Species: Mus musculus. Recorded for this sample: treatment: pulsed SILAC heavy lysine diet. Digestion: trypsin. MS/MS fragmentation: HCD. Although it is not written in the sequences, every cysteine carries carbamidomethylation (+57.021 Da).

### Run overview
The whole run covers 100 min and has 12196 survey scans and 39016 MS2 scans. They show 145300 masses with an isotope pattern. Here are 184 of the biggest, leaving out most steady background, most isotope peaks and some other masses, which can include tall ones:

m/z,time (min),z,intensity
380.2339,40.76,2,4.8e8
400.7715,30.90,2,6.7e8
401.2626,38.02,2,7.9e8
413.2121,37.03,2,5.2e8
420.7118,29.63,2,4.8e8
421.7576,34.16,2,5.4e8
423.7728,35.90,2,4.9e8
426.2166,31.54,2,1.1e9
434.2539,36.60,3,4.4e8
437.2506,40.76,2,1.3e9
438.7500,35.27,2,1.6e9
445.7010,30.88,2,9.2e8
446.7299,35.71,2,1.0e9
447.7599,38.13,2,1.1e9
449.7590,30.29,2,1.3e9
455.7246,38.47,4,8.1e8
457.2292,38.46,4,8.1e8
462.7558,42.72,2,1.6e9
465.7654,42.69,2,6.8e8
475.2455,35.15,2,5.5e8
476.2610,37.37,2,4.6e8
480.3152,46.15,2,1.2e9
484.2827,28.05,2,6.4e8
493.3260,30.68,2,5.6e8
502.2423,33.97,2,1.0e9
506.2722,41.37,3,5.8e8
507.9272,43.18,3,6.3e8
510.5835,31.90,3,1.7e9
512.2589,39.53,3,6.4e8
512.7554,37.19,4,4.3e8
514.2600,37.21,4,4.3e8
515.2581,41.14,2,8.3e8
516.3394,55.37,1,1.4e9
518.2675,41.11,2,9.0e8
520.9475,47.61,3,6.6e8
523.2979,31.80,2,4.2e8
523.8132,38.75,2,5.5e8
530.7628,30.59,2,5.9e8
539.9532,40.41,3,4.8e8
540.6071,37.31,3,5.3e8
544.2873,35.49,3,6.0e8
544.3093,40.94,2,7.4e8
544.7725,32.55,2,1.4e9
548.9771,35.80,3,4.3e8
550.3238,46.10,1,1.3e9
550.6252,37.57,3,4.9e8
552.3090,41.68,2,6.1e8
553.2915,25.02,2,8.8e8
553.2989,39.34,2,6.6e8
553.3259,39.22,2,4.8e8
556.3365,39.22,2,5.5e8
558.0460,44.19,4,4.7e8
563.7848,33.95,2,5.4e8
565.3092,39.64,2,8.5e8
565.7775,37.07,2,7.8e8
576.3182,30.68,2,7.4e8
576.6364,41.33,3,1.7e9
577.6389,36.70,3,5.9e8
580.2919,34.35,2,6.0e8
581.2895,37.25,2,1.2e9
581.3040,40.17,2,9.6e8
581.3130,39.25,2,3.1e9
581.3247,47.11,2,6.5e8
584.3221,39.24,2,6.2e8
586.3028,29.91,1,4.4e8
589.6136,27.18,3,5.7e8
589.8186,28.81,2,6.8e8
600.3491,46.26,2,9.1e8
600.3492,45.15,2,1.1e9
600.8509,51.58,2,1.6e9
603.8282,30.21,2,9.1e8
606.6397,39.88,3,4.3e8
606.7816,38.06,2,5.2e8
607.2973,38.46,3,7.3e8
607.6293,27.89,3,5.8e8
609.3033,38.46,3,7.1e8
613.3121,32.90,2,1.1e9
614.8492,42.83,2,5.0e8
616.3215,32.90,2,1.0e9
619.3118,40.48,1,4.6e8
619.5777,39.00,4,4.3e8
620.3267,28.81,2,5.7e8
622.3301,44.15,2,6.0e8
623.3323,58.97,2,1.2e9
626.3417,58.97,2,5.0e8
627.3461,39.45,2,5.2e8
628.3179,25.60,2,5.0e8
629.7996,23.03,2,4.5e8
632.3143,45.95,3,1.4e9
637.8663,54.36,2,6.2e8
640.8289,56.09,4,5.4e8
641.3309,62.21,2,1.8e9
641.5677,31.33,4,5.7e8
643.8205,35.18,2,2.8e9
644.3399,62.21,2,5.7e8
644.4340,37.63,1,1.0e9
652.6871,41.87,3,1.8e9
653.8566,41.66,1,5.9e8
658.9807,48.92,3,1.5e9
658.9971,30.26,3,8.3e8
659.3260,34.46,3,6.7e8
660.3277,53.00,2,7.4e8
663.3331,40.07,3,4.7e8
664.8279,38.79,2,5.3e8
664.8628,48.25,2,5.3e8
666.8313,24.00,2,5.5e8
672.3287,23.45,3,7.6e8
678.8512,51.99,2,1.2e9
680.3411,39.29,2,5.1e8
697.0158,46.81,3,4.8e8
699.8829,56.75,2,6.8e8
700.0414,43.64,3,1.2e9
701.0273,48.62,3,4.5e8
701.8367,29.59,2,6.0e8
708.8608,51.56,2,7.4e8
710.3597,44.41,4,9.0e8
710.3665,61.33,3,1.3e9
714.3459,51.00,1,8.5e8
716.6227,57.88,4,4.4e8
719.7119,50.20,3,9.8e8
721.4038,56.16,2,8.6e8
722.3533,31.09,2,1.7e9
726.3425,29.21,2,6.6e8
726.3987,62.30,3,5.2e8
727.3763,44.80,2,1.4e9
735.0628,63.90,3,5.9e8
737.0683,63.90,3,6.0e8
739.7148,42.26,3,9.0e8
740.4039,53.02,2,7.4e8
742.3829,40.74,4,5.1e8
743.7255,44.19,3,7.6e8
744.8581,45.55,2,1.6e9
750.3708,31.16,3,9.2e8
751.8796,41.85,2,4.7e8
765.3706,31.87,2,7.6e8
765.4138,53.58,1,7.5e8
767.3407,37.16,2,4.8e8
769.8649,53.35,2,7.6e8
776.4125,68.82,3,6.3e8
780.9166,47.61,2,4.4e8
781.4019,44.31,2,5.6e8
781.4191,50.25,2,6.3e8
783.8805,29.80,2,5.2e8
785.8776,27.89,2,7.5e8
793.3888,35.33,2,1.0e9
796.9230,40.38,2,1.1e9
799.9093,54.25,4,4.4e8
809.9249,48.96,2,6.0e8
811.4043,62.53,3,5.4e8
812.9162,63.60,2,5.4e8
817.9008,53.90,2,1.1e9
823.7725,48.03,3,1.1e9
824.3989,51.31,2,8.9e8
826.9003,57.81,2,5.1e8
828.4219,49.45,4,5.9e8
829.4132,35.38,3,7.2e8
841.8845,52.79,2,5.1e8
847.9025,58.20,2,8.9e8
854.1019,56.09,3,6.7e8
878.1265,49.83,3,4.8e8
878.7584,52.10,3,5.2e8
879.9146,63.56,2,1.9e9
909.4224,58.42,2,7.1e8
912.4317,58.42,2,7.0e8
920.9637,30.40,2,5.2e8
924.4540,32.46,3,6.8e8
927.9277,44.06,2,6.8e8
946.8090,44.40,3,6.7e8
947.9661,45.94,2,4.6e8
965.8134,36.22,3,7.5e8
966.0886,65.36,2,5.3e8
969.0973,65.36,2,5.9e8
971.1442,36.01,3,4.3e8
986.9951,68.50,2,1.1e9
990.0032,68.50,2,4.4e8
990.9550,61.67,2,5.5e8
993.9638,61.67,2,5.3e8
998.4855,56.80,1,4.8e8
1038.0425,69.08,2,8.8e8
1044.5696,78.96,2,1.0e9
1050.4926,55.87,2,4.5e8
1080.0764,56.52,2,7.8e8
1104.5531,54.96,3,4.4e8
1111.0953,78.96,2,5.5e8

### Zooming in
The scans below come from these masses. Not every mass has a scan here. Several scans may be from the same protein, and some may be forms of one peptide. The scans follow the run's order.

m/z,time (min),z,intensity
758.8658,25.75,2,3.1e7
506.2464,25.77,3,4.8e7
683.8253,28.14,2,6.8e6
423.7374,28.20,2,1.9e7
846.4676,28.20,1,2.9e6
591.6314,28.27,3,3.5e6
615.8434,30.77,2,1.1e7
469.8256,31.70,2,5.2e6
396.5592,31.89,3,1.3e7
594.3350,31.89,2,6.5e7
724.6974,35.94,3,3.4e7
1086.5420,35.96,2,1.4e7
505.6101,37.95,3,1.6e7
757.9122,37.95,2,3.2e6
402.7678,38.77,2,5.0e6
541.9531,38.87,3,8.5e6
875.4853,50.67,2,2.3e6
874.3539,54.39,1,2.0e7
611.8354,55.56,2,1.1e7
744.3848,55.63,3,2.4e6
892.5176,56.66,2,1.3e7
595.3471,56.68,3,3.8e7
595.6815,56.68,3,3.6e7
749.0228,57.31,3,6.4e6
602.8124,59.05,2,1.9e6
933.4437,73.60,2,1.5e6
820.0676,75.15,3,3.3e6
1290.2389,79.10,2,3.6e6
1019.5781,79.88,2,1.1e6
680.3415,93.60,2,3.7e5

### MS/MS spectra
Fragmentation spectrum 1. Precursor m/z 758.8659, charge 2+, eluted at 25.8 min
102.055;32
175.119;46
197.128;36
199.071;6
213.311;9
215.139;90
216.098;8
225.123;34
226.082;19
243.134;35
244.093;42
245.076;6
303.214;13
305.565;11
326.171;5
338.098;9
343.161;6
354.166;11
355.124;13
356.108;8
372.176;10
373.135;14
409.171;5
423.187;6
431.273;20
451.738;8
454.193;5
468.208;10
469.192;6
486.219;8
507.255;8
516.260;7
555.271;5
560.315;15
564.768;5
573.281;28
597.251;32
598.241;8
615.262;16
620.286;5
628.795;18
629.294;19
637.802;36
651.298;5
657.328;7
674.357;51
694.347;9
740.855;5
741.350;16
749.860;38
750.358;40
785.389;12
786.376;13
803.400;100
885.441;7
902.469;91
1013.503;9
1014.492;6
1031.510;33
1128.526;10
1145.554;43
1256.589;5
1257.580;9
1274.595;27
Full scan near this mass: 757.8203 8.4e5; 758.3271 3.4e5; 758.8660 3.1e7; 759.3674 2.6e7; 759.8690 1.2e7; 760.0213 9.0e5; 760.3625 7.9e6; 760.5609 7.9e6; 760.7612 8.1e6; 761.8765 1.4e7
What each peak is: 175.119: y1 +R, 303.214: y2 +K, 431.273: y3 +Q, 560.315: y4 +E, 674.357: y5 +N, 803.400: y6 +E, 902.469: y7 +V, 451.738: y7^2+, 1031.510: y8 +E, 516.260: y8^2+, 1145.554: y9 +N, 573.281: y9^2+, 1274.595: y10 +E, 637.802: y10^2+, 694.347: y11^2+ +L, 243.134: b2 +EL, 372.176: b3 +E, 486.219: b4 +N, 615.262: b5 +E, 657.328: y5-NH3, 785.389: y6-H2O, 786.376: y6-NH3, 885.441: y7-NH3, 1013.503: y8-H2O, 1014.492: y8-NH3, 507.255: y8-H2O^2+, 1128.526: y9-NH3, 564.768: y9-NH3^2+, 1256.589: y10-H2O, 1257.580: y10-NH3, 628.795: y10-H2O^2+, 629.294: y10-NH3^2+, 225.123: b2-H2O, 354.166: b3-H2O, 468.208: b4-H2O, 469.192: b4-NH3, 597.251: b5-H2O, 598.241: b5-NH3, 102.055: a1, 215.139: a2, 749.860: p-H2O^2+, 750.358: p-NH3^2+, 216.098: int. EN-CO, 226.082: int. EN-H2O, 244.093: int. EN, 343.161: int. NEV, 355.124: int. ENE-H2O, 373.135: int. ENE
Assignment: ELENEVENEQKR
Conf.: near certain, 99%

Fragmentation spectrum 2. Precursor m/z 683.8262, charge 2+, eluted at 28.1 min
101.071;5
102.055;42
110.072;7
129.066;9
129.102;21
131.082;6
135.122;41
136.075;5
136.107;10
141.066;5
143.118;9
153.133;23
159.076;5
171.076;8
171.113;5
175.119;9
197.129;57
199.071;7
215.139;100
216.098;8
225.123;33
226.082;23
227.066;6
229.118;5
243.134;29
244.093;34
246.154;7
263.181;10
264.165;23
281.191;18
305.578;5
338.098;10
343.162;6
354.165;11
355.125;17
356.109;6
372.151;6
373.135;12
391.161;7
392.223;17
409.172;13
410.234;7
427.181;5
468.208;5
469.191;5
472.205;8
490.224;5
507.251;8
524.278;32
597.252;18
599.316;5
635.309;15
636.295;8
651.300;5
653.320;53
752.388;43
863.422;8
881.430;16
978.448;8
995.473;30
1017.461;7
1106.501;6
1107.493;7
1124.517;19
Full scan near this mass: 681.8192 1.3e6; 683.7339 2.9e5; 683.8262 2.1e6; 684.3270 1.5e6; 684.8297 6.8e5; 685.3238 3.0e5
Compared with scan 1, this peptide measures about 150.08 Da lighter. Shared peaks include scan 1's b2. Shifted by that mass: scan 1's y2 to 153.133 (y1 here), y3 to 281.191 (y2 here), y4 to 410.234 (y3 here), y5 to 524.278 (y4 here), y6 to 653.320 (y5 here).
What each peak is: 153.133: y1 +K(+6), 281.191: y2 +Q, 410.234: y3 +E, 524.278: y4 +N, 653.320: y5 +E, 752.388: y6 +V, 881.430: y7 +E, 995.473: y8 +N, 1124.517: y9 +E, 243.134: b2 +EL, 135.122: y1-H2O, 136.107: y1-NH3, 263.181: y2-H2O, 264.165: y2-NH3, 392.223: y3-H2O, 507.251: y4-NH3, 635.309: y5-H2O, 636.295: y5-NH3, 863.422: y7-H2O, 978.448: y8-NH3, 1106.501: y9-H2O, 1107.493: y9-NH3, 225.123: b2-H2O, 354.165: b3-H2O, 468.208: b4-H2O, 469.191: b4-NH3, 597.252: b5-H2O, 102.055: a1, 215.139: a2, 216.098: int. EN-CO, 226.082: int. EN-H2O, 229.118: int. EV, 244.093: int. EN, 343.162: int. NEV, 355.125: int. ENE-H2O, 372.151: int. NEQ, 373.135: int. ENE, 472.205: int. ENEV, 101.071: immonium Q
Assignment: ELENEVENEQK(+6)
Conf.: near certain, 99%

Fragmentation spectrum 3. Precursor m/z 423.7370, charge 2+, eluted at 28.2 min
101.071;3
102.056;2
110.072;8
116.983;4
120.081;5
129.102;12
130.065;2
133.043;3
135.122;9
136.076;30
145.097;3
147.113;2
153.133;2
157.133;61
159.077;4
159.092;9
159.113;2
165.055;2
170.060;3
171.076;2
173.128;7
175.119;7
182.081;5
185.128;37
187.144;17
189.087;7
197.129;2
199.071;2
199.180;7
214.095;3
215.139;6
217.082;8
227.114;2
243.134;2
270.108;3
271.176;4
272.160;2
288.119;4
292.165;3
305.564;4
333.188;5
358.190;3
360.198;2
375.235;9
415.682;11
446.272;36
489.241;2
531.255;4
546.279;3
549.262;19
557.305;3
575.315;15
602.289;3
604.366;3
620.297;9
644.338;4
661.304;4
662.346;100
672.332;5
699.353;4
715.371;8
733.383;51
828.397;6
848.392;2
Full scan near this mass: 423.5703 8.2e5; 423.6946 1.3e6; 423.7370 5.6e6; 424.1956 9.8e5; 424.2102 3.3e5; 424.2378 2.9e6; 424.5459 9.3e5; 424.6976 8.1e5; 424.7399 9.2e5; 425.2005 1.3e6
What each peak is: 375.235: y3 +SRL, 446.272: y4 +A, 575.315: y5 +E, 662.346: y6 +S, 733.383: y7 +A, 185.128: b2 +IA, 272.160: b3 +S, 715.371: b7, 358.190: b7^2+, 271.176: y2-NH3, 557.305: y5-H2O, 644.338: y6-H2O, 157.133: a2, 159.077: int. AS, 189.087: int. SE-CO, 199.071: int. SE-H2O, 217.082: int. SE, 270.108: int. ASE-H2O, 288.119: int. ASE, 102.056: immonium E
Assignment: IASEASRL
Conf.: near certain, 99%

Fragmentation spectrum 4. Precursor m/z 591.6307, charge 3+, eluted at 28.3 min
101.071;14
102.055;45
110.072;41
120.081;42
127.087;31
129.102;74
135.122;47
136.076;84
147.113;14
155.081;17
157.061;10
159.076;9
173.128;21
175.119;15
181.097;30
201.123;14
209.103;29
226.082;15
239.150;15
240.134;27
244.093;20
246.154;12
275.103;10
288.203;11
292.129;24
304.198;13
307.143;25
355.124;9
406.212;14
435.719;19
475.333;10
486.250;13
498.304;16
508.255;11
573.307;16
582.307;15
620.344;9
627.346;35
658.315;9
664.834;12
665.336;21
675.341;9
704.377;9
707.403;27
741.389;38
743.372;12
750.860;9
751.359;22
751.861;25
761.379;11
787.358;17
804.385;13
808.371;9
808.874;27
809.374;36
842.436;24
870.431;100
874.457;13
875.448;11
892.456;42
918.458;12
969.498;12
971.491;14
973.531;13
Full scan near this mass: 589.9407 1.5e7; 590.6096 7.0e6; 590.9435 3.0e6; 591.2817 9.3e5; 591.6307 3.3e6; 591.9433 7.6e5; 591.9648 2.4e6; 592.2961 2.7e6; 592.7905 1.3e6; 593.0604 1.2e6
What each peak is: 304.198: y2 +KR(cit), 675.341: y5 +NEQ, 804.385: y6 +E, 498.304: b4, 627.346: b5 +E, 741.389: b6 +N, 870.431: b7 +E, 435.719: b7^2+, 969.498: b8 +V, 159.076: y1-NH3, 658.315: y5-NH3, 787.358: y6-NH3, 239.150: b2-NH3, 120.081: b2-NH3^2+, 842.436: a7, 101.071: immonium Q, 102.055: immonium E
Assignment: VRELENEVENEQKR(cit)
Conf.: very likely, 85%

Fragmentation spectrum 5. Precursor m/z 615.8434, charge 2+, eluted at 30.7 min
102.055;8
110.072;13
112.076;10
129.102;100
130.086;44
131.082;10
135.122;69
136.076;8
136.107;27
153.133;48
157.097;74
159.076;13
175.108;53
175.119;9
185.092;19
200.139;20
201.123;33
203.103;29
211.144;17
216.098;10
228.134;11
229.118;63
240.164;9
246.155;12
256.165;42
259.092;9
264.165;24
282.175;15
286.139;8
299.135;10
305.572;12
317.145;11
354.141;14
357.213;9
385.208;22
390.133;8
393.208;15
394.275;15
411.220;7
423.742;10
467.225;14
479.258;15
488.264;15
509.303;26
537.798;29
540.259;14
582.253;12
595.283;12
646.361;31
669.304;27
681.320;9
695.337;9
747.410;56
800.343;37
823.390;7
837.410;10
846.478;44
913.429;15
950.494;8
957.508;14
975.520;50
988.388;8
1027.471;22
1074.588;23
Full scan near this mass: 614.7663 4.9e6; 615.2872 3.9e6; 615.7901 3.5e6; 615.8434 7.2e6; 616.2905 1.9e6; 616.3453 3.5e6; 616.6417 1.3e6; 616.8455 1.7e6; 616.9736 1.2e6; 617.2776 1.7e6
What each peak is: 153.133: y1 +K(+6), 394.275: y3 +LQ, 509.303: y4 +D, 646.361: y5 +H, 747.410: y6 +T, 846.478: y7 +V, 423.742: y7^2+, 975.520: y8 +E, 488.264: y8^2+, 1074.588: y9 +V, 537.798: y9^2+, 157.097: b2 +GV, 256.165: b3 +V, 385.208: b4 +E, 837.410: b8, 950.494: b9 +L, 135.122: y1-H2O, 136.107: y1-NH3, 264.165: y2-NH3, 957.508: y8-H2O, 479.258: y8-H2O^2+, 129.102: a2, 357.213: a4, 201.123: int. VT, 229.118: int. VE, 354.141: int. THD, 467.225: int. EVTH, 102.055: immonium E, 110.072: immonium H
Assignment: GVVEVTHDLQK(+6)
Conf.: near certain, 99%

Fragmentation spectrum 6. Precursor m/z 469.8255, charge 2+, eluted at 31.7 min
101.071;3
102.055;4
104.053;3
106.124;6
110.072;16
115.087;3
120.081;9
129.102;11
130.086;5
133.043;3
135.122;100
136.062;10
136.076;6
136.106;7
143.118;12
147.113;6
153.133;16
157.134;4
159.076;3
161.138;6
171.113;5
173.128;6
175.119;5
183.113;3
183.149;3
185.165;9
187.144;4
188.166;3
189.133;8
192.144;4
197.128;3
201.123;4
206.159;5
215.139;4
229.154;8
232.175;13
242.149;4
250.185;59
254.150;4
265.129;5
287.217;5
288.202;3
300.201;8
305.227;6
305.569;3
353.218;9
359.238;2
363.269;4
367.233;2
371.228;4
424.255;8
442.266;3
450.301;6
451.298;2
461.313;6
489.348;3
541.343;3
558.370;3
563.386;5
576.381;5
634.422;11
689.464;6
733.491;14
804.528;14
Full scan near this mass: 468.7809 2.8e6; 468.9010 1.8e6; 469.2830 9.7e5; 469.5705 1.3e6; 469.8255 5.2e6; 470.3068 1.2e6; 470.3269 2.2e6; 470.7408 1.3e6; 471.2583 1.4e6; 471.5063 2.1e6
What each peak is: 153.133: y1 +K(+6), 250.185: y2 +P, 363.269: y3 +L, 450.301: y4 +S, 563.386: y5 +I, 634.422: y6 +A, 733.491: y7 +V, 804.528: y8 +A, 206.159: b2 +K(+6)A, 305.227: b3 +V, 489.348: b5 +AI, 576.381: b6 +S, 689.464: b7 +L, 135.122: y1-H2O, 136.106: y1-NH3, 232.175: y2-H2O, 189.133: b2-NH3, 287.217: b3-H2O, 288.202: b3-NH3, 359.238: b4-NH3, 558.370: b6-H2O, 461.313: p-NH3^2+, 242.149: int. AVA, 371.228: int. VAIS
Assignment: K(+6)AVAISLPK(+6)
Conf.: near certain, 99%

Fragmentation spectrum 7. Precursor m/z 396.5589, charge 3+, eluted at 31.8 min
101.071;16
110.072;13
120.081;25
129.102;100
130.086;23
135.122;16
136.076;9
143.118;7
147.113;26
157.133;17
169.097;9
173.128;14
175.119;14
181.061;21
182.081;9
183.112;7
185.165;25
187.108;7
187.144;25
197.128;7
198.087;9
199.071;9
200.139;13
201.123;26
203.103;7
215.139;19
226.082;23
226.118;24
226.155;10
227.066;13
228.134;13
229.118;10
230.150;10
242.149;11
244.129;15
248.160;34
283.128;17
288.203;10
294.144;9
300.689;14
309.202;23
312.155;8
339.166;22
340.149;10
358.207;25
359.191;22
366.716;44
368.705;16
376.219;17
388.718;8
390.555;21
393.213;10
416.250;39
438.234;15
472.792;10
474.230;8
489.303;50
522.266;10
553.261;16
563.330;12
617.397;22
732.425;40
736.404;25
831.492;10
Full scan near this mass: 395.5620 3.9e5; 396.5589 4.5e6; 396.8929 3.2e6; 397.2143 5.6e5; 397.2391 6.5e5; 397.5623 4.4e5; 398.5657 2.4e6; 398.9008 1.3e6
What each peak is: 147.113: y1 +K, 248.160: y2 +T, 376.219: y3 +Q, 489.303: y4 +L, 617.397: y5 +K, 309.202: y5^2+, 732.425: y6 +D, 366.716: y6^2+, 831.492: y7 +V, 416.250: y7^2+, 472.792: y8^2+ +L, 129.102: y1-H2O, 130.086: y1-NH3, 230.150: y2-H2O, 358.207: y3-H2O, 359.191: y3-NH3, 300.689: y5-NH3^2+, 226.082: b2-H2O, 227.066: b2-NH3, 339.166: b3-H2O, 340.149: b3-NH3, 438.234: b4-H2O, 553.261: b5-H2O, 101.071: a1, 390.555: p-H2O^3+, 201.123: int. DL-CO, 229.118: int. DL, 242.149: int. LQ, 244.129: int. DK
Assignment: QDLVDKLQTK
Conf.: near certain, 99%

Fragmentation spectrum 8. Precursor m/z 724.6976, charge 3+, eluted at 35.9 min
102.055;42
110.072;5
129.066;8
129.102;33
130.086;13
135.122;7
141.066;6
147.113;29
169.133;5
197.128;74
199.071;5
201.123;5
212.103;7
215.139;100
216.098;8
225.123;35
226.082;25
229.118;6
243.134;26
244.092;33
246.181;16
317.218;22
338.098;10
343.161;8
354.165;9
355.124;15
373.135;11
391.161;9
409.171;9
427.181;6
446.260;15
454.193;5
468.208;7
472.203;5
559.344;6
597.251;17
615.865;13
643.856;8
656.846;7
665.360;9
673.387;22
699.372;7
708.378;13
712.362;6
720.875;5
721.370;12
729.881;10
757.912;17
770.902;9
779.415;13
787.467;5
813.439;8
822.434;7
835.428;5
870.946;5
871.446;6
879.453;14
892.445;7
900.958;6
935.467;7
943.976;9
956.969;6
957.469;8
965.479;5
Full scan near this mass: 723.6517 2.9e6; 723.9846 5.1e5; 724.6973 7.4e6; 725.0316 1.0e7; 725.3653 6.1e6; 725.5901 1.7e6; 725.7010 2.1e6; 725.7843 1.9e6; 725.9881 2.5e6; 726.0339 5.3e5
Against scan 1, the neutral mass is about 655.35 Da heavier. Shared peaks include that scan's b2. Shifted by that mass, divided by the ion's charge: scan 1's y7^2+ to 779.415 (y13^2+ here), y9^2+ to 900.958 (y15^2+ here), y10^2+ to 965.479 (y16^2+ here).
What each peak is: 147.113: y1 +K, 246.181: y2 +V, 317.218: y3 +A, 446.260: y4 +E, 559.344: y5 +I, 673.387: y6 +N, 665.360: y11^2+, 729.881: y12^2+ +E, 779.415: y13^2+ +V, 900.958: y15^2+ +NE, 965.479: y16^2+ +E, 243.134: b2 +EL, 129.102: y1-H2O, 130.086: y1-NH3, 813.439: y7-NH3, 656.846: y11-NH3^2+, 720.875: y12-H2O^2+, 721.370: y12-NH3^2+, 770.902: y13-NH3^2+, 835.428: y14-NH3^2+, 892.445: y15-NH3^2+, 956.969: y16-NH3^2+, 225.123: b2-H2O, 354.165: b3-H2O, 468.208: b4-H2O, 597.251: b5-H2O, 102.055: a1, 215.139: a2, 201.123: int. EV-CO, 216.098: int. EN-CO, 226.082: int. EN-H2O, 229.118: int. EV, 244.092: int. EN, 343.161: int. NEV, 355.124: int. ENE-H2O, 373.135: int. ENE, 472.203: int. ENEV, 957.469: y16-NH3^2+ iso1
Assignment: ELENEVENEQKR(cit)NIEAVK
Conf.: very likely, 85%

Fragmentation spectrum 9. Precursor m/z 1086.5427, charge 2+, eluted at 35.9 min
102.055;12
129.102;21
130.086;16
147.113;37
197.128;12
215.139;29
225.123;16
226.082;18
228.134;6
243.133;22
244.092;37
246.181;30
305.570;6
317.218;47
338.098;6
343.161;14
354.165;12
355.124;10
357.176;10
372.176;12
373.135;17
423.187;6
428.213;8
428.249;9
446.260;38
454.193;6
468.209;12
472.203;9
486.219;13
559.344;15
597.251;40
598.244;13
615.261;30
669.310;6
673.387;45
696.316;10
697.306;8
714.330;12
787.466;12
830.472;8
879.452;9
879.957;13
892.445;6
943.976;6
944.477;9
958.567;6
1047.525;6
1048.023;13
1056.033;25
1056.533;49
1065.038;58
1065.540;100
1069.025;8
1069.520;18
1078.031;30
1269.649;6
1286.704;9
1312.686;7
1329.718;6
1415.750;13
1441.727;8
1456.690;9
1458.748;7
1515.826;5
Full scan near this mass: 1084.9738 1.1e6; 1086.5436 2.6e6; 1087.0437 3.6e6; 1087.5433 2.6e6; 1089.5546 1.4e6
Same neutral mass as scan 8, at another charge and at about the same time. Shared peaks include scan 8's b2, y1, y2, y3, y4, y5 and y6.
What each peak is: 147.113: y1 +K, 246.181: y2 +V, 317.218: y3 +A, 446.260: y4 +E, 559.344: y5 +I, 673.387: y6 +N, 830.472: y7 +R(cit), 958.567: y8 +K, 1329.718: y11 +NEQ, 1458.748: y12 +E, 243.133: b2 +EL, 372.176: b3 +E, 486.219: b4 +N, 615.261: b5 +E, 714.330: b6 +V, 129.102: y1-H2O, 130.086: y1-NH3, 428.249: y4-H2O, 1312.686: y11-NH3, 1441.727: y12-NH3, 892.445: y15-NH3^2+, 225.123: b2-H2O, 354.165: b3-H2O, 468.209: b4-H2O, 597.251: b5-H2O, 696.316: b6-H2O, 697.306: b6-NH3, 102.055: a1, 215.139: a2, 1078.031: p-NH3^2+, 226.082: int. EN-H2O, 228.134: int. NI, 244.092: int. EN, 343.161: int. NEV, 355.124: int. ENE-H2O, 357.176: int. LEN, 373.135: int. ENE, 428.213: int. NIEA, 472.203: int. ENEV
Assignment: ELENEVENEQKR(cit)NIEAVK
Conf.: very likely, 90%

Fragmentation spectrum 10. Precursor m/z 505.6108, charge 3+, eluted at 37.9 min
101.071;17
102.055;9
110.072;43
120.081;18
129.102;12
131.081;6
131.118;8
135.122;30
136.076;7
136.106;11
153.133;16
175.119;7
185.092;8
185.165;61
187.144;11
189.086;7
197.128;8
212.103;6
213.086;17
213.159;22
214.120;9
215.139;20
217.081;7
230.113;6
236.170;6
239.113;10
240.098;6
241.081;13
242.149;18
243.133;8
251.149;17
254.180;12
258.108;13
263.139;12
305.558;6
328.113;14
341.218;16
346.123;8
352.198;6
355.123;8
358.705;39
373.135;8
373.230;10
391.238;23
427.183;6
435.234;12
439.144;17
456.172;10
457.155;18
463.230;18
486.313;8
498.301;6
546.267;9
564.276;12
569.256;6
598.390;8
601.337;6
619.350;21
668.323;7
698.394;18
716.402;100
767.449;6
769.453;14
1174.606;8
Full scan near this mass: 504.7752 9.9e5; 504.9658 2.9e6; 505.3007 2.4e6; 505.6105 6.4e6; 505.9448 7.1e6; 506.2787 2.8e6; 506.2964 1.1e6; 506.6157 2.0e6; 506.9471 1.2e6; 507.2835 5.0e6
What each peak is: 153.133: y1 +K(+6), 254.180: y2 +T, 391.238: y3 +H, 619.350: y5 +DL, 716.402: y6 +P, 358.705: y6^2+, 1174.606: y10, 213.159: b2 +VL, 341.218: b3 +Q, 135.122: y1-H2O, 136.106: y1-NH3, 236.170: y2-H2O, 373.230: y3-H2O, 486.313: y4-H2O, 601.337: y5-H2O, 698.394: y6-H2O, 668.323: b6-H2O, 185.165: a2, 185.092: int. PD-CO, 187.144: int. TL-CO, 189.086: int. DT-CO, 197.128: int. TL-H2O, 213.086: int. PD, 215.139: int. TL, 217.081: int. DT, 230.113: int. QE-CO, 239.113: int. HT, 240.098: int. QE-H2O, 242.149: int. LQ, 251.149: int. LH, 258.108: int. QE, 328.113: int. EDT-H2O, 346.123: int. EDT, 352.198: int. LHT, 355.123: int. QED-H2O, 373.135: int. QED, 463.230: int. PDLH, 564.276: int. PDLHT, 101.071: immonium Q, 102.055: immonium E, 110.072: immonium H
Assignment: VLQEDTLPDLHTK(+6)
Conf.: near certain, 99%

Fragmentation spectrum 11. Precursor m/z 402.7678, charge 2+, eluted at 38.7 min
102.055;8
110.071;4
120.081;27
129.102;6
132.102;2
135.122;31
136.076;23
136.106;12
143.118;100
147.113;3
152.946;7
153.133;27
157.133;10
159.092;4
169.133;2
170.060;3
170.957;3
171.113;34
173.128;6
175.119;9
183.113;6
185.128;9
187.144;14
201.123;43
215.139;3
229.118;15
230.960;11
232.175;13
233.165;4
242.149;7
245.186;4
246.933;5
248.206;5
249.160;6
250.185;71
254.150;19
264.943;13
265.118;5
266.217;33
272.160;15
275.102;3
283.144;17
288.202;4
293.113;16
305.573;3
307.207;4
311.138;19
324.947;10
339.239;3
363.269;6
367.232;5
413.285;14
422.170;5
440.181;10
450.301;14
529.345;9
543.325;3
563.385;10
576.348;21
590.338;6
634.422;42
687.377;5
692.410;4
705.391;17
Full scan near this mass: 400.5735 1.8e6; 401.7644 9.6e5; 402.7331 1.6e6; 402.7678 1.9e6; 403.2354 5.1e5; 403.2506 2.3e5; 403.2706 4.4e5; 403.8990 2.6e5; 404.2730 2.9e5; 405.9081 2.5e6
Relative to scan 6, this peptide measures about 134.12 Da lighter. Shared peaks include that scan's y1, y2, y3, y4, y5 and y6. Shifted by that mass: that scan's b3 to 171.113 (b2 here).
What each peak is: 153.133: y1 +K(+6), 250.185: y2 +P, 363.269: y3 +L, 450.301: y4 +S, 563.385: y5 +I, 634.422: y6 +A, 171.113: b2 +AV, 242.149: b3 +A, 135.122: y1-H2O, 136.106: y1-NH3, 232.175: y2-H2O, 143.118: a2, 254.150: int. AIS-H2O, 272.160: int. AIS
Assignment: AVAISLPK(+6)
Conf.: near certain, 99%

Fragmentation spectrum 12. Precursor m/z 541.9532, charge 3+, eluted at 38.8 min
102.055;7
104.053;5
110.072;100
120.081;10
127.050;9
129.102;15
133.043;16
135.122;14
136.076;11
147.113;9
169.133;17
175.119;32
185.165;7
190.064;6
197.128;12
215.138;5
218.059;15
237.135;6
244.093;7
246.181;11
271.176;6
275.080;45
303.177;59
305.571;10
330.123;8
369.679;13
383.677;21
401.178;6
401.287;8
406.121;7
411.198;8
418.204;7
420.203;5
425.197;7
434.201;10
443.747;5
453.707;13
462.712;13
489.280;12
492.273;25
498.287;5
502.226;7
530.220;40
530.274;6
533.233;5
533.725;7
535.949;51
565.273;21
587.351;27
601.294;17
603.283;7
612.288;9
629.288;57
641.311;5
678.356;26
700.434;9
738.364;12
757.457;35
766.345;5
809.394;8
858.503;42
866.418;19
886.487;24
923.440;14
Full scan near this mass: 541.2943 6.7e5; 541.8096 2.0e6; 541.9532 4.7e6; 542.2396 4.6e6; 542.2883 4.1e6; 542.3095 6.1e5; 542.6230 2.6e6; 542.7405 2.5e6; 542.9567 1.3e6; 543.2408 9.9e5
What each peak is: 175.119: y1 +R, 401.287: y3 +LL, 587.351: y5 +GE, 700.434: y6 +L, 757.457: y7 +G, 858.503: y8 +T, 498.287: y9^2+ +H, 401.178: b3 +RDE, 530.220: b4 +E, 629.288: b5 +V, 766.345: b6 +H, 383.677: b6^2+, 434.201: b7^2+ +T, 462.712: b8^2+ +G, 612.288: b11^2+ +LGE, 271.176: y2-NH3, 489.280: y9-H2O^2+, 425.197: b7-H2O^2+, 453.707: b8-H2O^2+, 603.283: b11-H2O^2+, 502.226: a4, 601.294: a5, 535.949: p-H2O^3+, 237.135: int. VH, 102.055: immonium E, 110.072: immonium H
Assignment: RDEEVHTGLGELLR
Conf.: near certain, 99%

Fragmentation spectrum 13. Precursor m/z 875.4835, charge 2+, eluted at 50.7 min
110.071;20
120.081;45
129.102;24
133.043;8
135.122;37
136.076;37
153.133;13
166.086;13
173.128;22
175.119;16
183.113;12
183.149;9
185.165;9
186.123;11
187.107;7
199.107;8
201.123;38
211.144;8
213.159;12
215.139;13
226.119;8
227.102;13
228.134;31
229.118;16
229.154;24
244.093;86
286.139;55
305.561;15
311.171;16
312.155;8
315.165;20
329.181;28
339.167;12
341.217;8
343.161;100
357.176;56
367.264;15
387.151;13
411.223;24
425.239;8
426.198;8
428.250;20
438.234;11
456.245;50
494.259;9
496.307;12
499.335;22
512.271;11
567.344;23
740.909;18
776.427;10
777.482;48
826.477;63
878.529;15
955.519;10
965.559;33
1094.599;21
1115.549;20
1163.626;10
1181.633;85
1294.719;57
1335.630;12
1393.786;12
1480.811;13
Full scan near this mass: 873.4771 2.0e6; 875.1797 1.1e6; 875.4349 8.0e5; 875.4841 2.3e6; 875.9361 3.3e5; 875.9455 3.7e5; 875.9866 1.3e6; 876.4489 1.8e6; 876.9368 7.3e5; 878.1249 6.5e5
What each peak is: 153.133: y1 +K(+6), 367.264: y3 +TI, 496.307: y4 +E, 567.344: y5 +A, 777.482: y7 +PI, 878.529: y8 +T, 965.559: y9 +S, 1094.599: y10 +E, 1181.633: y11 +S, 1294.719: y12 +I, 1393.786: y13 +V, 229.118: b2 +ID, 286.139: b3 +G, 357.176: b4 +A, 456.245: b5 +V, 135.122: y1-H2O, 1163.626: y11-H2O, 339.167: b4-H2O, 438.234: b5-H2O, 201.123: a2, 329.181: a4, 428.250: a5, 228.134: int. GAV, 244.093: int. DGA, 341.217: int. GAVI, 343.161: int. DGAV, 411.223: int. PIAE, 512.271: int. PIAET
Assignment: IDGAVISESTPIAETIK(+6)
Conf.: near certain, 99%

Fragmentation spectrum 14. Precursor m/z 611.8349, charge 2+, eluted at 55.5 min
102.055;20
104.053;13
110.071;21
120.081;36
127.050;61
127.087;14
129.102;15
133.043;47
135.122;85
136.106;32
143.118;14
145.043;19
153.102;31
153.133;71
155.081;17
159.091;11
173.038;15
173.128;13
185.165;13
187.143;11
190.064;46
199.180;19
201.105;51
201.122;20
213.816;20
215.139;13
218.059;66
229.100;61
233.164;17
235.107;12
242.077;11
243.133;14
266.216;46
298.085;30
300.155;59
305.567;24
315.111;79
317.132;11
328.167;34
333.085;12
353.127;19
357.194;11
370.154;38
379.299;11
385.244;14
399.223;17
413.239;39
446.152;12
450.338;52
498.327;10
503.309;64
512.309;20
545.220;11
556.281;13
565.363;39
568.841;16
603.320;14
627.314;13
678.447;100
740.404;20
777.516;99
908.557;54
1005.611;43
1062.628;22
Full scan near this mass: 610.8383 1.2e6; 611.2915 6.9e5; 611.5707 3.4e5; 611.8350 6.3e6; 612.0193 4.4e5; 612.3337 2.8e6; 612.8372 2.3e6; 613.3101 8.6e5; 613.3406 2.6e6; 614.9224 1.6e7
What each peak is: 153.133: y1 +K(+6), 266.216: y2 +I, 379.299: y3 +L, 450.338: y4 +A, 565.363: y5 +D, 678.447: y6 +L, 777.516: y7 +V, 908.557: y8 +M, 1005.611: y9 +P, 503.309: y9^2+, 1062.628: y10 +G, 218.059: b2 +CG, 315.111: b3 +P, 446.152: b4 +M, 545.220: b5 +V, 135.122: y1-H2O, 136.106: y1-NH3, 133.043: a1, 190.064: a2, 603.320: p-NH3^2+, 127.087: int. GP-CO, 155.081: int. GP, 201.105: int. PM-CO, 229.100: int. PM, 300.155: int. LDA, 328.167: int. PMV, 399.223: int. VLDA, 413.239: int. LDAL, 556.281: int. PMVLD, 627.314: int. PMVLDA, 104.053: immonium M
Assignment: CGPMVLDALIK(+6)
Conf.: near certain, 99%

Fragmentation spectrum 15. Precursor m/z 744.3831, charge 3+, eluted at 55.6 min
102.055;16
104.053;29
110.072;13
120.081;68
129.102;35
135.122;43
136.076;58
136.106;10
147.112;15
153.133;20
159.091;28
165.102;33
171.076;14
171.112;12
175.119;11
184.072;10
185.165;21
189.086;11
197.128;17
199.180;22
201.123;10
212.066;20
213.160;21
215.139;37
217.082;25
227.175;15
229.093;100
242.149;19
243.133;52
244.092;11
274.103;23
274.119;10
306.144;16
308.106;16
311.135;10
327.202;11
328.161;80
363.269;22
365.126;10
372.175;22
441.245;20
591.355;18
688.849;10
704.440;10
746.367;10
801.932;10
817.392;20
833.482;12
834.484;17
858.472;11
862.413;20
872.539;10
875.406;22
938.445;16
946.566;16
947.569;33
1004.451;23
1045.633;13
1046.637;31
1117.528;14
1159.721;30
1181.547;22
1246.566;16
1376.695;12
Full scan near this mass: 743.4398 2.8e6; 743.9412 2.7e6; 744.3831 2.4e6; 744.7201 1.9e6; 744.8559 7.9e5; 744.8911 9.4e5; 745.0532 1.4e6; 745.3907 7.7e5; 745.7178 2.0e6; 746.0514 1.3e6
What each peak is: 153.133: y1 +K(+6), 817.392: y6, 1376.695: y10, 688.849: y10^2+, 217.082: b2 +TD, 274.103: b3 +G, 135.122: y1-H2O, 136.106: y1-NH3, 189.086: a2, 102.055: immonium E, 104.053: immonium M, 110.072: immonium H, 120.081: immonium F, 159.091: immonium W
Assignment: TDGALLVNAMFFK(+6)PHWDEK(+6)
Conf.: long shot, 30%

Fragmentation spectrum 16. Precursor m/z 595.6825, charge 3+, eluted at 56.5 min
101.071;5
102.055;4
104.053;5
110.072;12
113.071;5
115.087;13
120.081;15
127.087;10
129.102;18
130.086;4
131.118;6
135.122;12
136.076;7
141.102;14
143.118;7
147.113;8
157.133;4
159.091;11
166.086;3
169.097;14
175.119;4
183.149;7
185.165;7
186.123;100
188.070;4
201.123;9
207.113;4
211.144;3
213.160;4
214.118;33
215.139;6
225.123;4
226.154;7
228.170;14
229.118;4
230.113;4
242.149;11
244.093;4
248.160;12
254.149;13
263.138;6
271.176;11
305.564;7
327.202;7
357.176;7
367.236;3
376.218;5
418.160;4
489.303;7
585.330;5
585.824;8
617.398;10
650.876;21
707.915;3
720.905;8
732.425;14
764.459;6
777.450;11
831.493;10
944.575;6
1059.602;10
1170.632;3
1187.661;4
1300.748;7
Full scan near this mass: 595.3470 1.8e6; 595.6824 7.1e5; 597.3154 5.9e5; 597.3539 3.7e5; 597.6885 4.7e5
What each peak is: 147.113: y1 +K, 248.160: y2 +T, 376.218: y3 +Q, 489.303: y4 +L, 617.398: y5 +K, 732.425: y6 +D, 831.493: y7 +V, 944.575: y8 +L, 1059.602: y9 +D, 1187.661: y10 +Q, 1300.748: y11 +L, 650.876: y11^2+, 214.118: b2 +NV, 327.202: b3 +L, 129.102: y1-H2O, 130.086: y1-NH3, 1170.632: y10-NH3, 585.330: y10-H2O^2+, 585.824: y10-NH3^2+, 186.123: a2, 185.165: int. VL-CO, 201.123: int. DL-CO, 213.160: int. VL, 229.118: int. DL, 230.113: int. QT, 242.149: int. LQ, 244.093: int. QD, 357.176: int. LQD, 101.071: immonium Q
Assignment: NVLRLQDLVDKLQTK selected as M+2
Conf.: toss-up, 55%
Other possibilities: N(deam)VLRLQDLVDKLQTK selected as M+1 [long shot, 30%]; NVLRLQ(deam)DLVDKLQTK selected as M+1 [long shot, 5%]
Either deamidation, or the instrument picked a heavier isotope.

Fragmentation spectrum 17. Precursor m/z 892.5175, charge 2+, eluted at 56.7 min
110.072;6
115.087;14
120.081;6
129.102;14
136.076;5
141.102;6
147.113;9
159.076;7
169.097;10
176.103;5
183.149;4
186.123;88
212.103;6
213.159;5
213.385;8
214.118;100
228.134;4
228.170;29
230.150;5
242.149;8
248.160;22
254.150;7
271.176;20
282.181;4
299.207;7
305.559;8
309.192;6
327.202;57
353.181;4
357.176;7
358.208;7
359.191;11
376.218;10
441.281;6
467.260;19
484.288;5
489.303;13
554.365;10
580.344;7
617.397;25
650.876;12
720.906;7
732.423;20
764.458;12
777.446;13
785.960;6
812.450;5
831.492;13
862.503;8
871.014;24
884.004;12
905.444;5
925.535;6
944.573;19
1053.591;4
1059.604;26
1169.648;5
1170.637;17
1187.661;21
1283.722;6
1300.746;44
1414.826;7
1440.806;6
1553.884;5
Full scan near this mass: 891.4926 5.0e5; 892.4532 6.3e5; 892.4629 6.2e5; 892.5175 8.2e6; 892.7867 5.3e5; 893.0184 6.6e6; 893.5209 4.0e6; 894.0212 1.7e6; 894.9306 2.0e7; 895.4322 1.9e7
Against scan 7, the neutral mass is about 596.37 Da heavier. The peaks in common include scan 7's y1, y2, y3, y4, y5, y6 and y7.
What each peak is: 147.113: y1 +K, 248.160: y2 +T, 376.218: y3 +Q, 489.303: y4 +L, 617.397: y5 +K, 732.423: y6 +D, 831.492: y7 +V, 944.573: y8 +L, 1059.604: y9 +D, 1187.661: y10 +Q, 1300.746: y11 +L, 650.876: y11^2+, 785.960: y13^2+ +LR(cit), 214.118: b2 +NV, 327.202: b3 +L, 484.288: b4 +R(cit), 129.102: y1-H2O, 230.150: y2-H2O, 358.208: y3-H2O, 359.191: y3-NH3, 1169.648: y10-H2O, 1170.637: y10-NH3, 1283.722: y11-NH3, 1440.806: y12-NH3, 720.906: y12-NH3^2+, 1553.884: y13-NH3, 777.446: y13-NH3^2+, 309.192: b3-H2O, 467.260: b4-NH3, 580.344: b5-NH3, 186.123: a2, 299.207: a3, 884.004: p-NH3^2+, 213.159: int. VL, 242.149: int. LQ, 271.176: int. LR(cit), 357.176: int. LQD
Assignment: NVLR(cit)LQDLVDKLQTK
Conf.: very likely, 90%

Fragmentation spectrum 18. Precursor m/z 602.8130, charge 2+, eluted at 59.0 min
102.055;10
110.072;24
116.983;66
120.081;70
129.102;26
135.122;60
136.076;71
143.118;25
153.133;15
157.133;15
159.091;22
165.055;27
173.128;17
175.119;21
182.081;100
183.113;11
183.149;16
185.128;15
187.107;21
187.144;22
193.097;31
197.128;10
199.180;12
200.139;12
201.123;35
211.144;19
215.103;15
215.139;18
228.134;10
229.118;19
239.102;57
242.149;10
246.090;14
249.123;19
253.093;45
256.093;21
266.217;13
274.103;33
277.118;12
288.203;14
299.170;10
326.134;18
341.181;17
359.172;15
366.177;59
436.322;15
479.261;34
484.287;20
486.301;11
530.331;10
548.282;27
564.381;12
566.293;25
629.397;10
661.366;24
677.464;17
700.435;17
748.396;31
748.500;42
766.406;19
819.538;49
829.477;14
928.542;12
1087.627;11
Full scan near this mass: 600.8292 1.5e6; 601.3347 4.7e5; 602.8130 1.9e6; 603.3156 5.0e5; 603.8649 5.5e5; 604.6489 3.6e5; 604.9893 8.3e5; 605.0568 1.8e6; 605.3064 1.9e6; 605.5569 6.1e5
What each peak is: 182.081: y1 +Y, 239.102: y2 +G, 326.134: y3 +S, 253.093: b2 +DH, 366.177: b3 +L, 479.261: b4 +L, 566.293: b5 +S, 766.406: b7 +IS, 548.282: b5-H2O, 661.366: b6-H2O, 748.396: b7-H2O, 110.072: immonium H, 136.076: immonium Y
Assignment: DHLLSISLSGY
Conf.: near certain, 99%

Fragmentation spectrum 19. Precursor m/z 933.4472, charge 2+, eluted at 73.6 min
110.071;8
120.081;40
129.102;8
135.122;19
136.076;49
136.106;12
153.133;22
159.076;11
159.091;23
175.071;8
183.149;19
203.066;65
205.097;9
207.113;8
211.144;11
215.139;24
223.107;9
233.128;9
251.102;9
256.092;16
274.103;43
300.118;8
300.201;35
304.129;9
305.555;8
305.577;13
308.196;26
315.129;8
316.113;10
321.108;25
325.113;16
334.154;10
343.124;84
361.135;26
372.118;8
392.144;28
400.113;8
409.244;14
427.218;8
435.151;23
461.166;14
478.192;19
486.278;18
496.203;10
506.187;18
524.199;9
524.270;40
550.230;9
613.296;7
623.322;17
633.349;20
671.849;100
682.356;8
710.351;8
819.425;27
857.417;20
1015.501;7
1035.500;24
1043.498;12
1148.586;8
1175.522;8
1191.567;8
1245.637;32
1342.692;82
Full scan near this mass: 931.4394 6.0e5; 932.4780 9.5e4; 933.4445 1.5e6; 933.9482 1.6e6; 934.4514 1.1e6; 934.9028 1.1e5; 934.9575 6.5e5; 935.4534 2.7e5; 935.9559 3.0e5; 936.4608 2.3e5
What each peak is: 153.133: y1 +K(+6), 300.201: y2 +F, 486.278: y3 +W, 633.349: y4 +F, 819.425: y5 +W, 1035.500: y7 +TD, 1148.586: y8 +I, 1245.637: y9 +P, 623.322: y9^2+, 1342.692: y10 +P, 671.849: y10^2+, 203.066: b2 +SD, 274.103: b3 +A, 361.135: b4 +S, 524.199: b5 +Y, 135.122: y1-H2O, 136.106: y1-NH3, 256.092: b3-H2O, 343.124: b4-H2O, 506.187: b5-H2O, 175.071: a2, 496.203: a5, 159.076: int. AS, 183.149: int. PI-CO, 211.144: int. PI, 215.139: int. IT, 223.107: int. SY-CO, 251.102: int. SY, 308.196: int. PPI, 334.154: int. WF, 409.244: int. PPIT, 427.218: int. PITD, 524.270: int. PPITD, 550.230: int. TDWF, 613.296: int. PITDW, 710.351: int. PPITDW, 120.081: immonium F, 136.076: immonium Y, 159.091: immonium W
Assignment: SDASYPPITDWFWFK(+6)
Conf.: near certain, 99%

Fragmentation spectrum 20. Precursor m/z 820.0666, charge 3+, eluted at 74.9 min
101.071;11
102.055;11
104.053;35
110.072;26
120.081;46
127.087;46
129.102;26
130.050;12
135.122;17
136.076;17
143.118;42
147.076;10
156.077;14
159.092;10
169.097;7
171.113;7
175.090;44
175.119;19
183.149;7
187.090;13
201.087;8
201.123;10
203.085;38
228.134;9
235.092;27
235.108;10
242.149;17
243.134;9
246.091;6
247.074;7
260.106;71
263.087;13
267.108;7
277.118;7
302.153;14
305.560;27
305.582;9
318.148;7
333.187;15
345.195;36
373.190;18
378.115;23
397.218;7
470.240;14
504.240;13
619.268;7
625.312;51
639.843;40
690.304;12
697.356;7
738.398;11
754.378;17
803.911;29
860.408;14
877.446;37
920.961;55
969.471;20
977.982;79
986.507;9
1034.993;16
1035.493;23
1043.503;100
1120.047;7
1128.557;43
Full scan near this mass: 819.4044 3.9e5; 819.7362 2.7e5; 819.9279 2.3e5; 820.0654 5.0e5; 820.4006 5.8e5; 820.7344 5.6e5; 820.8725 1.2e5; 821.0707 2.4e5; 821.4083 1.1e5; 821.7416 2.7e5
What each peak is: 175.119: y1 +R, 333.187: y3 +AS, 639.843: y11^2+, 697.356: y12^2+ +D, 754.378: y13^2+ +N, 803.911: y14^2+ +V, 877.446: y15^2+ +F, 920.961: y16^2+ +S, 977.982: y17^2+ +N, 1043.503: y18^2+ +M, 1128.557: y20^2+ +GI, 203.085: b2 +AM, 260.106: b3 +G, 373.190: b4 +I, 969.471: y17-NH3^2+, 1034.993: y18-NH3^2+, 1120.047: y20-NH3^2+, 175.090: a2, 345.195: a4, 143.118: int. GI-CO, 171.113: int. GI, 201.087: int. EA, 235.108: int. SF, 246.091: int. MN, 277.118: int. FE, 302.153: int. MGI, 102.055: immonium E, 104.053: immonium M, 120.081: immonium F, 1035.493: y18-NH3^2+ iso1
Assignment: AMGIMNSFVNDIFERIASEASR
Conf.: near certain, 99%

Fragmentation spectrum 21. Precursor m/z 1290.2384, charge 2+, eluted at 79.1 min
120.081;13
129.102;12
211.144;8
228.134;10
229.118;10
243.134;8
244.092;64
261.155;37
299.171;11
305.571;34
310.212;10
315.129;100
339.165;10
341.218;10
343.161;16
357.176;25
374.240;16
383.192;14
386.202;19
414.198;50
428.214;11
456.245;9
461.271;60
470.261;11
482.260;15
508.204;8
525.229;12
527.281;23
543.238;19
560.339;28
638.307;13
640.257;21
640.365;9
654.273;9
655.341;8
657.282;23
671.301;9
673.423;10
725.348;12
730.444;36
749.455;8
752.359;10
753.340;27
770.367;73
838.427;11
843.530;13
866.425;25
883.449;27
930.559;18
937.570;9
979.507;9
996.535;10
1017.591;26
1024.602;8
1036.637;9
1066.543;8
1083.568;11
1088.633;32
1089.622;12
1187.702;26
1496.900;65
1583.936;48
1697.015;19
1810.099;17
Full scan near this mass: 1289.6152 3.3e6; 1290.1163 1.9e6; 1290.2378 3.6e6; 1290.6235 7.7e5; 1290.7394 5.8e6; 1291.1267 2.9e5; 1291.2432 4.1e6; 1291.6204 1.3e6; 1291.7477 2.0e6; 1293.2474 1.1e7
What each peak is: 261.155: y3 +GGK, 374.240: y4 +L, 461.271: y5 +S, 560.339: y6 +V, 673.423: y7 +L, 730.444: y8 +G, 843.530: y9 +L, 930.559: y10 +S, 1017.591: y11 +S, 1088.633: y12 +A, 1187.702: y13 +V, 1496.900: y16 +PLV, 1583.936: y17 +S, 1697.015: y18 +L, 1810.099: y19 +L, 244.092: b2 +DQ, 315.129: b3 +A, 414.198: b4 +V, 543.238: b5 +E, 657.282: b6 +N, 770.367: b7 +I, 883.449: b8 +L, 996.535: b9 +L, 1083.568: b10 +S, 129.102: y1-H2O, 525.229: b5-H2O, 640.257: b6-NH3, 752.359: b7-H2O, 753.340: b7-NH3, 866.425: b8-NH3, 979.507: b9-NH3, 1066.543: b10-NH3, 386.202: a4, 211.144: int. PL, 228.134: int. NI, 229.118: int. VE, 299.171: int. QAV, 310.212: int. PLV, 339.165: int. ENI-H2O, 341.218: int. NIL, 343.161: int. VEN, 357.176: int. ENI, 428.214: int. QAVE, 456.245: int. VENI, 470.261: int. ENIL
Assignment: DQAVENILLSPLVVASSLGLVSLGGK
Conf.: near certain, 99%

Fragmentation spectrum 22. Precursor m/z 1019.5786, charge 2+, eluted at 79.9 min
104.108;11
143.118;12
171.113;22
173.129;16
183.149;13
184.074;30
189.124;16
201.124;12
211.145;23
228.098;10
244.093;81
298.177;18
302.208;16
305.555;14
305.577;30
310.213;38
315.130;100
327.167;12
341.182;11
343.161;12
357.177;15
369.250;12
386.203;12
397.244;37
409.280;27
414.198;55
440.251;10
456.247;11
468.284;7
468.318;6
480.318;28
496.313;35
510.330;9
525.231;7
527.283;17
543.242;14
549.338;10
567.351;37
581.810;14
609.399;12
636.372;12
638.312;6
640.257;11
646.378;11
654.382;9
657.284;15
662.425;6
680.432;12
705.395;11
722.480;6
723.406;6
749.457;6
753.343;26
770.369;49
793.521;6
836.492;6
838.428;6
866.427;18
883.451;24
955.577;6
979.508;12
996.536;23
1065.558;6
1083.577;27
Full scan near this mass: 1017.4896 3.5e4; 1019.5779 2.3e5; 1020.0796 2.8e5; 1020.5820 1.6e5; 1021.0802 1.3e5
Against scan 21, this peptide measures about 541.32 Da lighter. Shared peaks include that scan's b3, b4, b5, b6, b7, b8, b9 and b10. Shifted by that mass: that scan's y8 to 189.124 (y2 here), y9 to 302.208 (y3 here), y13 to 646.378 (y7 here), y16 to 955.577 (y10 here).
What each peak is: 189.124: y2 +GL, 302.208: y3 +L, 646.378: y7, 955.577: y10 +PLV, 244.093: b2 +DQ, 315.130: b3 +A, 414.198: b4 +V, 543.242: b5 +E, 657.284: b6 +N, 770.369: b7 +I, 883.451: b8 +L, 996.536: b9 +L, 1083.577: b10 +S, 171.113: y2-H2O, 525.231: b5-H2O, 640.257: b6-NH3, 753.343: b7-NH3, 866.427: b8-NH3, 979.508: b9-NH3, 1065.558: b10-H2O, 386.203: a4, 173.129: int. LS-CO, 183.149: int. PL-CO, 201.124: int. LS, 211.145: int. PL, 298.177: int. LSP, 310.213: int. PLV, 343.161: int. VEN, 357.177: int. ENI, 397.244: int. SPLV, 409.280: int. PLVV, 456.247: int. VENI, 480.318: int. PLVVA, 567.351: int. PLVVAS
Assignment: DQAVENILLSPLVVASSLGL
Conf.: near certain, 99%

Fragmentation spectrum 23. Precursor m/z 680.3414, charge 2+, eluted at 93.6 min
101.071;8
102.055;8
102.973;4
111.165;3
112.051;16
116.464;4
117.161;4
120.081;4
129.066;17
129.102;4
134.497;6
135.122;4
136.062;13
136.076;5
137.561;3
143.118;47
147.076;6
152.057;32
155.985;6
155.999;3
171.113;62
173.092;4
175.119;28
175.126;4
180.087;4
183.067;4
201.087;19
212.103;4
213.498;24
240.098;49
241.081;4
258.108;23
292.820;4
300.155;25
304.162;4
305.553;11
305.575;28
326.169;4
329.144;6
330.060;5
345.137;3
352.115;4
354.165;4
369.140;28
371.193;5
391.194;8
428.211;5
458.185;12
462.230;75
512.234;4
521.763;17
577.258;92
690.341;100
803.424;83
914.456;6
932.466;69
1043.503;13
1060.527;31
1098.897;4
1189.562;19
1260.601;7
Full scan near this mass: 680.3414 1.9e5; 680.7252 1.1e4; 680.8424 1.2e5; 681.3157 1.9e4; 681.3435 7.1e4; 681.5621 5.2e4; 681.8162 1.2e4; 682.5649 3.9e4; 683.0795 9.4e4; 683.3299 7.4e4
What each peak is: 175.119: y1 +R, 304.162: y2 +E, 391.194: y3 +S, 462.230: y4 +A, 577.258: y5 +D, 690.341: y6 +L, 803.424: y7 +L, 932.466: y8 +E, 1060.527: y9 +Q, 1189.562: y10 +E, 1260.601: y11 +A, 171.113: b2 +VA, 300.155: b3 +E, 428.211: b4 +Q, 914.456: y8-H2O, 1043.503: y9-NH3, 521.763: y9-H2O^2+, 143.118: a2, 173.092: int. AE-CO, 201.087: int. AE, 240.098: int. EQ-H2O, 258.108: int. EQ, 329.144: int. AEQ, 371.193: int. QEL, 458.185: int. AEQE, 101.071: immonium Q, 102.055: immonium E
Assignment: VAEQELLDASER
Conf.: near certain, 99%

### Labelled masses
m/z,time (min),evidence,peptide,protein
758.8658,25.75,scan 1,ELENEVENEQKR,Myh4
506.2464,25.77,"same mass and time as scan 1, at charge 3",ELENEVENEQKR,Myh4
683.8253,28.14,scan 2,ELENEVENEQK(+6),Myh4
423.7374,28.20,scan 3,IASEASRL,H2bc7 (or a close relative)
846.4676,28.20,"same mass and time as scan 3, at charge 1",IASEASRL,H2bc7 (or a close relative)
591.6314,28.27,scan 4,VRELENEVENEQKR(cit),Myh4
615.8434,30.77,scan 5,GVVEVTHDLQK(+6),Serpinh1
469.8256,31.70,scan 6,K(+6)AVAISLPK(+6),Serpinh1
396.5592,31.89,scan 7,QDLVDKLQTK,Myh4
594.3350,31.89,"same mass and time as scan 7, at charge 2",QDLVDKLQTK,Myh4
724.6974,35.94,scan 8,ELENEVENEQKR(cit)NIEAVK,Myh4
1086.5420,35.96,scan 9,ELENEVENEQKR(cit)NIEAVK,Myh4
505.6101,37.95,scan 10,VLQEDTLPDLHTK(+6),Bsg
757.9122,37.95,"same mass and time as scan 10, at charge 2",VLQEDTLPDLHTK(+6),Bsg
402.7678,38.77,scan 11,AVAISLPK(+6),Serpinh1
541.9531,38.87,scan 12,RDEEVHTGLGELLR,Serpinh1
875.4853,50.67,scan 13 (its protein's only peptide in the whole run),IDGAVISESTPIAETIK(+6),Tmpo (rests on one peptide)
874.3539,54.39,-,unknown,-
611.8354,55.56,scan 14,CGPMVLDALIK(+6),Sdhb
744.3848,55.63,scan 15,TDGALLVNAMFFK(+6)PHWDEK(+6) (only a guess),"Serpinh1, if the peptide is right"
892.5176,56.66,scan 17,NVLR(cit)LQDLVDKLQTK,Myh4
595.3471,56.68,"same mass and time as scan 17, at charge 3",NVLR(cit)LQDLVDKLQTK,Myh4
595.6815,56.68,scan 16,NVLRLQDLVDKLQTK selected as M+2 (uncertain),Myh4
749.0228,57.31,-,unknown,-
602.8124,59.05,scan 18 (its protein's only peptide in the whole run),DHLLSISLSGY,Wdr1 (rests on one peptide)
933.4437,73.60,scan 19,SDASYPPITDWFWFK(+6),Bsg
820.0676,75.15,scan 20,AMGIMNSFVNDIFERIASEASR,H2bc7 (or a close relative)
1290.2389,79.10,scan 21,DQAVENILLSPLVVASSLGLVSLGGK,Serpinh1
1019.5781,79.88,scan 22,DQAVENILLSPLVVASSLGL,Serpinh1
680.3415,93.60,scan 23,VAEQELLDASER,Myh4

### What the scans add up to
- Scans 1, 2, 4, 7, 8, 9, 16, 17 and 23: 7 peptides of Myosin-4 (Myh4, Q5SX39). These scans cover residues 1705-1716, 1823-1842 and 1864-1878 of its 1939 residues.
- Scans 3 and 20: 2 peptides of Histone H2B type 1-F/J/L (H2bc7, P10853). These scans cover residues 59-81 of its 126 residues. Each could also come from a close relative.
- Scans 5, 6, 11, 12, 21 and 22: 6 peptides of Serpin H1 (Serpinh1, P19324). These scans cover residues 60-85, 102-115 and 299-318 of its 417 residues. Scan 15 may belong here too.
- Scans 10 and 19: 2 peptides of Basigin (Bsg, P18572). These scans cover residues 177-189 and 244-258 of its 389 residues.